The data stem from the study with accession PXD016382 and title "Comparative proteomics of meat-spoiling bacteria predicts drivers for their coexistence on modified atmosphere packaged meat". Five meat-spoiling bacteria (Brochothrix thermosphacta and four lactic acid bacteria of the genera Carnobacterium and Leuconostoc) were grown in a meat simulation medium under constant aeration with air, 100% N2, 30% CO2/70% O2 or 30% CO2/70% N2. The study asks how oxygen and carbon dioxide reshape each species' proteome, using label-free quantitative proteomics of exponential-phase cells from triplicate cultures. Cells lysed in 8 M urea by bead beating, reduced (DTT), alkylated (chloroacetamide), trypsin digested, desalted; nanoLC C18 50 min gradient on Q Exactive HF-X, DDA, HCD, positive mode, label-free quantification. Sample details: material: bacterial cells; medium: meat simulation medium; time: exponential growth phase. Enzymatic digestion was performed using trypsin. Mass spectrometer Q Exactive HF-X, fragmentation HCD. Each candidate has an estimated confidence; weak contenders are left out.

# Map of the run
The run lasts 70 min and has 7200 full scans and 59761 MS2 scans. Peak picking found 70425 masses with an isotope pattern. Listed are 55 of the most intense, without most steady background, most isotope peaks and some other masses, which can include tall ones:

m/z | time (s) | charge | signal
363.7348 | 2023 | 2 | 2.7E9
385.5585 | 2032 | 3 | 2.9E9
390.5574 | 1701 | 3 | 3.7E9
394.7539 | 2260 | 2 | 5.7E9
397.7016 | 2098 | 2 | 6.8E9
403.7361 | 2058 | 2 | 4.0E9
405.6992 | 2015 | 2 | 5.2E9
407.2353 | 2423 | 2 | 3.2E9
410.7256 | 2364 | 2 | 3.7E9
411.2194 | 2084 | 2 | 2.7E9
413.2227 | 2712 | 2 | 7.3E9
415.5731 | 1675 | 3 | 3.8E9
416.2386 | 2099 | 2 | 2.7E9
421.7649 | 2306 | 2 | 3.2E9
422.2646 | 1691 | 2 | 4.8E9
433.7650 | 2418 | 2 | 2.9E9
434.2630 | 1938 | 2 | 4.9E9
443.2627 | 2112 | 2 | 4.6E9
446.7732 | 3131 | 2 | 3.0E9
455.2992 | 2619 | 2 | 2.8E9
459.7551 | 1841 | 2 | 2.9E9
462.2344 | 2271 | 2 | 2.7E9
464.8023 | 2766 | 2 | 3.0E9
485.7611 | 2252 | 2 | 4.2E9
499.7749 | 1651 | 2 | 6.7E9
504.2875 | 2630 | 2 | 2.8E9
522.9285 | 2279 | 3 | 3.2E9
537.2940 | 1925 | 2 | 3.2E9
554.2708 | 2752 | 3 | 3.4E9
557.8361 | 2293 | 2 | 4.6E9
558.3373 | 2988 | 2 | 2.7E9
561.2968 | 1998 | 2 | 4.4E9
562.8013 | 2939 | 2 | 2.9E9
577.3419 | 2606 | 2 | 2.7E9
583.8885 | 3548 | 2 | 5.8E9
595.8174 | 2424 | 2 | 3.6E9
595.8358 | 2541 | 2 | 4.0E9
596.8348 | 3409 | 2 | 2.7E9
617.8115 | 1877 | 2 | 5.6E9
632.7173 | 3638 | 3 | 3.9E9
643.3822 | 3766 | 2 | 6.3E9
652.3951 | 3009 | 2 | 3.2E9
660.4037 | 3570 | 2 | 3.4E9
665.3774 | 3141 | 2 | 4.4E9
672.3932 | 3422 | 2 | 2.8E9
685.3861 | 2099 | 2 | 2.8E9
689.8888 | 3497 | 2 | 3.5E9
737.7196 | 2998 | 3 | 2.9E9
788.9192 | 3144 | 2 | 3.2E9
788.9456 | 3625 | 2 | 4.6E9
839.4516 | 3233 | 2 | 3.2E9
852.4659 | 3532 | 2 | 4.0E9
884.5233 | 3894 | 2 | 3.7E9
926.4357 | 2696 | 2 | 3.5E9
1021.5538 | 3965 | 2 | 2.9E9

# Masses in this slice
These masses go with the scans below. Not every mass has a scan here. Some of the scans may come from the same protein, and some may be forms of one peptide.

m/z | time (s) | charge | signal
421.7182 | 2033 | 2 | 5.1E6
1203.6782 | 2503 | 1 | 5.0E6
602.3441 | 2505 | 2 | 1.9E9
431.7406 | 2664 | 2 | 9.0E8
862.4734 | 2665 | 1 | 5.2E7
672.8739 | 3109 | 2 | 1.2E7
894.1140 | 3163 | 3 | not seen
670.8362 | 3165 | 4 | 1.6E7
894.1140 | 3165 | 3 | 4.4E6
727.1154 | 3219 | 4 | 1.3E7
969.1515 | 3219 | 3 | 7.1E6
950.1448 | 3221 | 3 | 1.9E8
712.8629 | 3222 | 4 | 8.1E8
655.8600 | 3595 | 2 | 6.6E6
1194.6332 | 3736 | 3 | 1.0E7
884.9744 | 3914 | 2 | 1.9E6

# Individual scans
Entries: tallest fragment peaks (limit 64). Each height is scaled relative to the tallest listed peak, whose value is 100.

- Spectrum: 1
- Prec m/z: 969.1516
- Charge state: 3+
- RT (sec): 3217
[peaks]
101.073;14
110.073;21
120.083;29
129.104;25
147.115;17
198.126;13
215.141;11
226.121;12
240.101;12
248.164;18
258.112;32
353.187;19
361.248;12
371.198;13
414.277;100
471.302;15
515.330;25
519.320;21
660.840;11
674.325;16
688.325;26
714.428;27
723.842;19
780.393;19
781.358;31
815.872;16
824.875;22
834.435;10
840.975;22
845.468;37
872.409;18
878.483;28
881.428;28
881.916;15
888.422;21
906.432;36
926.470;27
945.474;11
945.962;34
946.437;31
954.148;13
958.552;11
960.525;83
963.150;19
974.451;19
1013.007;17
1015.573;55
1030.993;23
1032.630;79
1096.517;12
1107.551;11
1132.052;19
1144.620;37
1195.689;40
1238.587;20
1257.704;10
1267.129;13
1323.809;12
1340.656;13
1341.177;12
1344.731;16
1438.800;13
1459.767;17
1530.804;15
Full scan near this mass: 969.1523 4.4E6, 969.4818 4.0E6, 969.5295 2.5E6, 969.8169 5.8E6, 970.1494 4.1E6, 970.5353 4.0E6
Identified fragments:
147.115  y1 +K
414.277  y4 +PGL
515.330  y5 +T
714.428  y7 +AQ
845.468  y8 +M
958.552  y9 +L
1015.573  y10 +G
1144.620  y11 +E
1257.704  y12 +L
1344.731  y13 +S
1459.767  y14 +D
1530.804  y15 +A
834.435  y16++ +H
1013.007  y19++ +PEM
1132.052  y21++ +HT
1267.129  y25++
1340.656  y26++ +F
926.470  y27+++ +P
226.121  b2 +(+57.02)-AP
780.393  b8
1238.587  b12
688.325  b13++ +H
723.842  b14++ +A
781.358  b15++ +D
824.875  b16++ +S
974.451  b19++ +LEG
1030.993  b20++ +L
1096.517  b21++ +M
129.104  y1-H2O
815.872  b16-H2O++
872.409  b17-H2O++
101.073  a1
198.126  a2
963.150  precursor-H2O+++
110.073  Imm-H
120.083  Imm-F
Peptide call: (+57.02)-APFGGGVHTPEMHADSLEGLMAQTPGLK (possible)

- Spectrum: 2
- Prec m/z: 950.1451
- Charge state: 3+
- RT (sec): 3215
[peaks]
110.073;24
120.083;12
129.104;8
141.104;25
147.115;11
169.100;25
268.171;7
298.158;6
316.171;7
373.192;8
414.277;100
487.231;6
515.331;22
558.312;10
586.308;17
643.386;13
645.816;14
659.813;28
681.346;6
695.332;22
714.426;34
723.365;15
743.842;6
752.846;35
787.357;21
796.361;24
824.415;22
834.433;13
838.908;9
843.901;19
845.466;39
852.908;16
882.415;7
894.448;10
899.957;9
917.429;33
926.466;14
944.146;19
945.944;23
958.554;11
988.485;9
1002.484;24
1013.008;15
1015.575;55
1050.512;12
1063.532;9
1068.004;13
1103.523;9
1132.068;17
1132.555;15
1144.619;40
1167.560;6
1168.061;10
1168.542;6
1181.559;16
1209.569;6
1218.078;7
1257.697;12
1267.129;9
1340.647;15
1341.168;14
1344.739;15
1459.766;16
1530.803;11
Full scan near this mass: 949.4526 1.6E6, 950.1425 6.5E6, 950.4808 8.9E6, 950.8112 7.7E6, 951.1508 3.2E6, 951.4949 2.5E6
Identified fragments:
147.115  y1 +K
414.277  y4 +PGL
515.331  y5 +T
643.386  y6 +Q
714.426  y7 +A
845.466  y8 +M
958.554  y9 +L
1015.575  y10 +G
1144.619  y11 +E
1257.697  y12 +L
1344.739  y13 +S
1459.766  y14 +D
1530.803  y15 +A
834.433  y16++ +H
899.957  y17++ +M
1013.008  y19++ +PE
1063.532  y20++ +T
1132.068  y21++ +H
1267.129  y25++
926.466  y27+++ +PF
169.100  b2 +AP
316.171  b3 +F
373.192  b4 +G
586.308  b7 +GGV
723.365  b8 +H
824.415  b9 +T
1050.512  b11 +PE
1181.559  b12 +M
659.813  b13++ +H
695.332  b14++ +A
752.846  b15++ +D
796.361  b16++ +S
852.908  b17++ +L
917.429  b18++ +E
945.944  b19++ +G
1002.484  b20++ +L
1068.004  b21++ +M
1103.523  b22++ +A
1167.560  b23++ +Q
1218.078  b24++ +T
129.104  y1-H2O
298.158  b3-H2O
743.842  b15-H2O++
787.357  b16-H2O++
843.901  b17-H2O++
1209.569  b24-NH3++
141.104  a2
558.312  a7
944.146  precursor-H2O+++
268.171  int PGL
110.073  Imm-H
120.083  Imm-F
1168.061  b23++ M+1
Peptide call: APFGGGVHTPEMHADSLEGLMAQTPGLK (confident)

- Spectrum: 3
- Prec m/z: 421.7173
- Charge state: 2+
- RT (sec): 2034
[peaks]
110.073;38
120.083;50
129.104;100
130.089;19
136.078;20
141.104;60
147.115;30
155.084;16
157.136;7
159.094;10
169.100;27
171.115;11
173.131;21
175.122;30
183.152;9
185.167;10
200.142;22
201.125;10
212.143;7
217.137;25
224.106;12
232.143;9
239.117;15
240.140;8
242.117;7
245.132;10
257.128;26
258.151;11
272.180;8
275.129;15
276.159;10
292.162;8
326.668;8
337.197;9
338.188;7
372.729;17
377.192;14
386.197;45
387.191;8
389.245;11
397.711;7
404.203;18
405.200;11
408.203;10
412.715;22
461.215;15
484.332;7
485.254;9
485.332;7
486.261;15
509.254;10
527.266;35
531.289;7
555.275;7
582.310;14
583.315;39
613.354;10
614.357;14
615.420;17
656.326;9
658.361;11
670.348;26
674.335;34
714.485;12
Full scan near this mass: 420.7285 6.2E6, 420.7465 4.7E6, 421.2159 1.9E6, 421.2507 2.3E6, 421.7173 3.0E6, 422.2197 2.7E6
Identified fragments:
257.128  y2 +HT
527.266  y6
674.335  y7 +F
386.197  y8++ +P
169.100  b2 +AP
239.117  y2-H2O
338.188  y3-H2O
509.254  y6-H2O
656.326  y7-H2O
377.192  y8-H2O++
141.104  a2
412.715  precursor-H2O++
110.073  Imm-H
120.083  Imm-F
Peptide call: APFGGGVHT (confident)

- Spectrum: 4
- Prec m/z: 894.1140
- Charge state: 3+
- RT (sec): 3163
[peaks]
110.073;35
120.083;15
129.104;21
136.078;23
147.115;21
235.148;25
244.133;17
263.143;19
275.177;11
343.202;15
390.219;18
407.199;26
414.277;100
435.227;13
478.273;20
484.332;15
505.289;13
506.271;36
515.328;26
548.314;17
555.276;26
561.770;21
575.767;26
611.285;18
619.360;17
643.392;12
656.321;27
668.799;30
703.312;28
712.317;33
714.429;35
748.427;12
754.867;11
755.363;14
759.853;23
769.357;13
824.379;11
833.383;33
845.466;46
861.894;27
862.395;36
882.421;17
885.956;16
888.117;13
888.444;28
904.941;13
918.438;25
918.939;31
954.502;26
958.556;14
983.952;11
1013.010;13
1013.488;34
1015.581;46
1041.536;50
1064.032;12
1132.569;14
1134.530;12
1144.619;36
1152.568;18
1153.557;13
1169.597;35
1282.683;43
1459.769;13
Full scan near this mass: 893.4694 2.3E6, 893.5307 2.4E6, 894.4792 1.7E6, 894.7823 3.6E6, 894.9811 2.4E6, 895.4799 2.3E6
Relative to scan 2, the neutral mass is about 168.09 Da lighter. Shared peaks include scan 2's y6, y7, y8, y9, y10, y11, y14 and y19++. Moved by the same mass, divided by the ion's charge: scan 2's b8 to 555.276 (b6 here), b9 to 656.321 (b7 here), b11 to 882.421 (b9 here), b13++ to 575.767 (b11++ here), b14++ to 611.285 (b12++ here).
Identified fragments:
147.115  y1 +K
414.277  y4 +PGL
515.328  y5 +T
643.392  y6 +Q
714.429  y7 +A
845.466  y8 +M
958.556  y9 +L
1015.581  y10 +G
1144.619  y11 +E
1459.769  y14 +DSL
1013.010  y19++
555.276  b6
656.321  b7 +T
882.421  b9 +PE
575.767  b11++ +MH
611.285  b12++ +A
668.799  b13++ +D
712.317  b14++ +S
833.383  b16++ +LE
861.894  b17++ +G
918.438  b18++ +L
983.952  b19++ +M
129.104  y1-H2O
703.312  b14-H2O++
759.853  b15-H2O++
824.379  b16-H2O++
888.117  precursor-H2O+++
888.444  precursor-NH3+++
110.073  Imm-H
120.083  Imm-F
862.395  b17++ M+1
918.939  b18++ M+1
Peptide call: FGGGVHTPEMHADSLEGLMAQTPGLK (confident)

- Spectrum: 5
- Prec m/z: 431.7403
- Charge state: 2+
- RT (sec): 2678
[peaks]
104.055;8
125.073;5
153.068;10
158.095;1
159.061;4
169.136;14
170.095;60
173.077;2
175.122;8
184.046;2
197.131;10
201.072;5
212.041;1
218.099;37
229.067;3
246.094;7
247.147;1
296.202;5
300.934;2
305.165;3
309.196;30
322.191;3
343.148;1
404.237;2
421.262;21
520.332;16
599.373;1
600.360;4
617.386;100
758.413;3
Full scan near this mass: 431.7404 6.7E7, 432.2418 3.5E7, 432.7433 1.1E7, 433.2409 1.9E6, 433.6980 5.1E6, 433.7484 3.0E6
Identified fragments:
175.122  y1 +R
322.191  y2 +F
421.262  y3 +V
520.332  y4 +V
617.386  y5 +P
309.196  y5++
246.094  b2 +NM
343.148  b3 +P
158.095  y1-NH3
305.165  y2-NH3
404.237  y3-NH3
600.360  y5-NH3
229.067  b2-NH3
218.099  a2
169.136  int PV-CO
197.131  int PV
247.147  int VF
296.202  int PVV
104.055  Imm-M
Peptide call: NMPVVFR (confident)

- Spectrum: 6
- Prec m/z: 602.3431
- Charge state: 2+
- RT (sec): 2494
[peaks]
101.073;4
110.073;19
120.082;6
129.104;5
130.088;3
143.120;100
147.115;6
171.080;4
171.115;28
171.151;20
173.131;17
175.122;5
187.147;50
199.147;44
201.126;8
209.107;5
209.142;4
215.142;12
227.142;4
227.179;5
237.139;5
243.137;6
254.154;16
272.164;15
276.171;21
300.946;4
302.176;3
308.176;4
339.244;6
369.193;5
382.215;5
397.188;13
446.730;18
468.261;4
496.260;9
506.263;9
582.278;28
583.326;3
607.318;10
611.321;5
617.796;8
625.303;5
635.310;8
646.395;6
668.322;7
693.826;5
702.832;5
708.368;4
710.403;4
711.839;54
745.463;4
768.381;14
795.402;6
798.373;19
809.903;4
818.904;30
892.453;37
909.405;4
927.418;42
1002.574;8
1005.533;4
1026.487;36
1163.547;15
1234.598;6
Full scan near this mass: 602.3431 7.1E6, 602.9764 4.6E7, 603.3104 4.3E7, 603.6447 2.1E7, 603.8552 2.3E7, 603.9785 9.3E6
Identified fragments:
147.115  y1 +K
607.318  y5
708.368  y6 +T
795.402  y7 +S
892.453  y8 +P
446.730  y8++
1005.533  y9 +I
199.147  b2 +VV
129.104  y1-H2O
130.088  y1-NH3
201.126  y2-NH3
171.151  a2
Peptide call: VVIPSTPYEAK (confident)
Likely also present: GITISTAHVEYETETR, charge 3, m/z 602.98; its peaks: b2 171.115, y1 175.122, b3 272.164, y2 276.171, y4 506.263, y5 635.310, y6 798.373, y7 927.418, y8 1026.487, y9 1163.547

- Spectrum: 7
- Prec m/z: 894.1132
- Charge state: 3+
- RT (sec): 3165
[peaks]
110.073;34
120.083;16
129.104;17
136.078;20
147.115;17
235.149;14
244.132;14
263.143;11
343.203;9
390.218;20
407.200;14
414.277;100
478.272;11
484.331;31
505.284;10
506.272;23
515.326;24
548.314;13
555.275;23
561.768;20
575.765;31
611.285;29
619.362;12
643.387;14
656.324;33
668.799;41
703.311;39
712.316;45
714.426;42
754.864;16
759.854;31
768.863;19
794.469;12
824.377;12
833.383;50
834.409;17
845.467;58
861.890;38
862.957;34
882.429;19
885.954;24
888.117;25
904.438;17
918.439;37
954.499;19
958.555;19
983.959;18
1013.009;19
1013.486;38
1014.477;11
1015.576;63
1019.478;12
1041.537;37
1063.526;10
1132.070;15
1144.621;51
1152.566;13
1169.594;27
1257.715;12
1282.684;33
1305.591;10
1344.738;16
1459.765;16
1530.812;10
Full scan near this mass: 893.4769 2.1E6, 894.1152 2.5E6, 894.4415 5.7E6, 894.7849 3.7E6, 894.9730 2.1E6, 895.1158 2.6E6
Same precursor as scan 4 and at about the same time. The peaks in common include scan 4's y6, y7, y8, y9, y10, y11, y14 and y19++.
Identified fragments:
147.115  y1 +K
414.277  y4 +PGL
515.326  y5 +T
643.387  y6 +Q
714.426  y7 +A
845.467  y8 +M
958.555  y9 +L
1015.576  y10 +G
1144.621  y11 +E
1257.715  y12 +L
1344.738  y13 +S
1459.765  y14 +D
1530.812  y15 +A
1013.009  y19++
1063.526  y20++ +T
1132.070  y21++ +H
555.275  b6
656.324  b7 +T
882.429  b9 +PE
575.765  b11++ +MH
611.285  b12++ +A
668.799  b13++ +D
712.316  b14++ +S
768.863  b15++ +L
833.383  b16++ +E
861.890  b17++ +G
918.439  b18++ +L
983.959  b19++ +M
1019.478  b20++ +A
129.104  y1-H2O
703.311  b14-H2O++
759.854  b15-H2O++
824.377  b16-H2O++
888.117  precursor-H2O+++
110.073  Imm-H
120.083  Imm-F
Peptide call: FGGGVHTPEMHADSLEGLMAQTPGLK (confident)

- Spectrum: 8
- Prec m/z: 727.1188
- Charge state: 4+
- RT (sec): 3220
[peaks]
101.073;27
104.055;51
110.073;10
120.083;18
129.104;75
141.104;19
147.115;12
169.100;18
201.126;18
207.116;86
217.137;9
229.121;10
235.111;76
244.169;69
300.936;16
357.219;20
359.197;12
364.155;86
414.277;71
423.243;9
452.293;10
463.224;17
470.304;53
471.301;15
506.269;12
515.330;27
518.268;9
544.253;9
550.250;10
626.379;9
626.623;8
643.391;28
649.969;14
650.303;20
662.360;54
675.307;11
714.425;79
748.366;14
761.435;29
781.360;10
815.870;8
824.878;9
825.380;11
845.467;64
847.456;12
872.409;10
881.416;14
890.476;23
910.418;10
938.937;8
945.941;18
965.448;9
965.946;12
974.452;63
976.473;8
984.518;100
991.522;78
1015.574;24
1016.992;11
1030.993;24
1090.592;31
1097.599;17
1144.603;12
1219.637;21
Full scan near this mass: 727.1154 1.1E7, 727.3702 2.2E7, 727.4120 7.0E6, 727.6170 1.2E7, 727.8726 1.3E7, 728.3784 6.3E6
Identified fragments:
147.115  y1 +K
414.277  y4 +PGL
515.330  y5 +T
643.391  y6 +Q
714.425  y7 +A
845.467  y8 +M
1015.574  y10 +GL
169.100  b2 +AP
781.360  b15++
824.878  b16++ +S
550.250  b16+++
881.416  b17++ +L
945.941  b18++ +E
974.452  b19++ +G
649.969  b19+++
1030.993  b20++ +L
129.104  y1-H2O
815.870  b16-H2O++
872.409  b17-H2O++
965.448  b19-H2O++
141.104  a2
101.073  Imm-Q
104.055  Imm-M
110.073  Imm-H
120.083  Imm-F
650.303  b19+++ M+1
825.380  b16++ M+1
965.946  b19-H2O++ M+1
Peptide call: APFGGGVH(+57.02)TPEMHADSLEGLMAQTPGLK (unlikely); or APFGGGVHTPEMH(+57.02)ADSLEGLMAQTPGLK (unlikely)

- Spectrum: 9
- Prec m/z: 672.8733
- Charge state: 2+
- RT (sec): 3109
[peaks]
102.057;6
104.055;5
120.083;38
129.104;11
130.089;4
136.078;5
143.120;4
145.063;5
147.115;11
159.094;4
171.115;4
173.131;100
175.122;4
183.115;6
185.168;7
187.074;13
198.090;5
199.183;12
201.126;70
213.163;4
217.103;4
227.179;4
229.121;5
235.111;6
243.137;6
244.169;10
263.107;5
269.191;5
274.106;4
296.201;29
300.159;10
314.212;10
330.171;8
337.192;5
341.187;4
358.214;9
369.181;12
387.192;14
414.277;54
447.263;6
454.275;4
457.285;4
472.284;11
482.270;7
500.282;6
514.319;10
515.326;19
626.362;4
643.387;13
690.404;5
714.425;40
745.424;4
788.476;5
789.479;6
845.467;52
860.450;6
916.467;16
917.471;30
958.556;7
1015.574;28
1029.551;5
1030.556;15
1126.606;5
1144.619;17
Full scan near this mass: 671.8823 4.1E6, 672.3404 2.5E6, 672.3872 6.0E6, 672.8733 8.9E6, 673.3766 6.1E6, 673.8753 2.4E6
Compared with scan 7, this peptide measures about 1335.59 Da lighter. Recurring here: scan 7's y4, y5, y6, y7, y8, y9, y10 and y11.
Identified fragments:
147.115  y1 +K
414.277  y4 +PGL
515.326  y5 +T
643.387  y6 +Q
714.425  y7 +A
845.467  y8 +M
958.556  y9 +L
1015.574  y10 +G
1144.619  y11 +E
201.126  b2 +SL
330.171  b3 +E
387.192  b4 +G
500.282  b5 +L
129.104  y1-H2O
130.089  y1-NH3
626.362  y6-NH3
1126.606  y11-H2O
183.115  b2-H2O
369.181  b4-H2O
482.270  b5-H2O
173.131  a2
472.284  a5
143.120  int GL-CO
171.115  int GL
187.074  int EG
243.137  int LE
300.159  int LEG
102.057  Imm-E
104.055  Imm-M
Peptide call: SLEGLMAQTPGLK (confident)

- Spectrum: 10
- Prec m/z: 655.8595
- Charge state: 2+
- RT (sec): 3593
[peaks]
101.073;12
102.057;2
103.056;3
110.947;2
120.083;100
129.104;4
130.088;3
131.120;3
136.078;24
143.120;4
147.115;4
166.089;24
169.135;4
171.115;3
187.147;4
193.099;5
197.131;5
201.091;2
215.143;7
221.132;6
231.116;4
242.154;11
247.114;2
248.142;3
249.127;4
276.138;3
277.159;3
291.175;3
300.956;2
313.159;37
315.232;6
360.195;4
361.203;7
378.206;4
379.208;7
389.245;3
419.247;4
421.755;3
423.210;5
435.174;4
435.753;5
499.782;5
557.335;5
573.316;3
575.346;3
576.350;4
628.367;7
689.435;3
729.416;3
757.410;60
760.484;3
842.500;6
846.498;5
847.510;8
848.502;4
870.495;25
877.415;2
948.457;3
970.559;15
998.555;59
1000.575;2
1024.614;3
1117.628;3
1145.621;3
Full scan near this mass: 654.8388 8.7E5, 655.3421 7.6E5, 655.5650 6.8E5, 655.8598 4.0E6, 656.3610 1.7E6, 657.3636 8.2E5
Identified fragments:
166.089  y1 +F
313.159  y2 +F
361.203  b3 +GFR
628.367  b6 +PVA
757.410  b7 +E
379.208  b7++
870.495  b8 +I
435.753  b8++
998.555  b9 +Q
499.782  b9++
1145.621  b10 +F
573.316  b10++
423.210  y3-H2O
729.416  a7
842.500  a8
970.559  a9
1117.628  a10
143.120  int VA-CO
169.135  int PV-CO
171.115  int VA
197.131  int PV
201.091  int AE
242.154  int IQ
248.142  int QF-CO
276.138  int QF
101.073  Imm-Q
102.057  Imm-E
120.083  Imm-F
Peptide call: GFRPVAEIQFF (confident)

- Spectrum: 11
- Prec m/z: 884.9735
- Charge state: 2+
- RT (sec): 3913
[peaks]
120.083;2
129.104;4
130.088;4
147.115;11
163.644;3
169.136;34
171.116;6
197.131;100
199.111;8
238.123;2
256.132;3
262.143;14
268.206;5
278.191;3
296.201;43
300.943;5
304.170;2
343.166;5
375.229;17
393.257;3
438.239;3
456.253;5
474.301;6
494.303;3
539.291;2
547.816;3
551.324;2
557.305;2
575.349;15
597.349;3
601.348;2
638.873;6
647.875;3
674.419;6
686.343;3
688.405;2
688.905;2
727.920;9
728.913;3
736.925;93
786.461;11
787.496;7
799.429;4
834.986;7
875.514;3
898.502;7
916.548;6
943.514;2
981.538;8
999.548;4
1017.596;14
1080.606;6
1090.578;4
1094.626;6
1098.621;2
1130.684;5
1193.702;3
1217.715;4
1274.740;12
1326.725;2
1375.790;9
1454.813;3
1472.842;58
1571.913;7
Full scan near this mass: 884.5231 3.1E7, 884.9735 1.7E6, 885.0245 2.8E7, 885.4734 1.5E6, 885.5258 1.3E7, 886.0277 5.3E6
Identified fragments: none made
Peptide call: no reliable match

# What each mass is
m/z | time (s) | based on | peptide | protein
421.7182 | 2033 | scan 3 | APFGGGVHT | pdhB
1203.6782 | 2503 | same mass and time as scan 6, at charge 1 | VVIPSTPYEAK | pdhB
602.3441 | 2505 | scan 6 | VVIPSTPYEAK | pdhB
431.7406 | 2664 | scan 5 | NMPVVFR | pdhB
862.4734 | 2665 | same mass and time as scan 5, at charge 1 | NMPVVFR | pdhB
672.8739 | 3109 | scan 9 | SLEGLMAQTPGLK | pdhB
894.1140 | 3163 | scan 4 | FGGGVHTPEMHADSLEGLMAQTPGLK | pdhB
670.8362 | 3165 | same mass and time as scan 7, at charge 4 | FGGGVHTPEMHADSLEGLMAQTPGLK | pdhB
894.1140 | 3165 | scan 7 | FGGGVHTPEMHADSLEGLMAQTPGLK | pdhB
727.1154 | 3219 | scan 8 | APFGGGVH(+57.02)TPEMHADSLEGLMAQTPGLK (only a guess) | pdhB, if the peptide is right
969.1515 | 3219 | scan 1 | (+57.02)-APFGGGVHTPEMHADSLEGLMAQTPGLK (only a guess) | pdhB, if the peptide is right
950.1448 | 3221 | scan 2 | APFGGGVHTPEMHADSLEGLMAQTPGLK | pdhB
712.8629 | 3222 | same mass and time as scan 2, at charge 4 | APFGGGVHTPEMHADSLEGLMAQTPGLK | pdhB
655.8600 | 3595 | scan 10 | GFRPVAEIQFF | pdhB
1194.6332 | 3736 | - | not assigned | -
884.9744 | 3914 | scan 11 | not assigned | -

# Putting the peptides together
- Scans 2, 3, 4, 5, 6, 7, 9 and 10: 7 peptides of Alpha-ketoacid dehydrogenase subunit beta (pdhB, A0A1D2LSI4). These scans cover residues 74-84 and 110-155 of its 325 residues. Scans 1 and 8 may belong here too.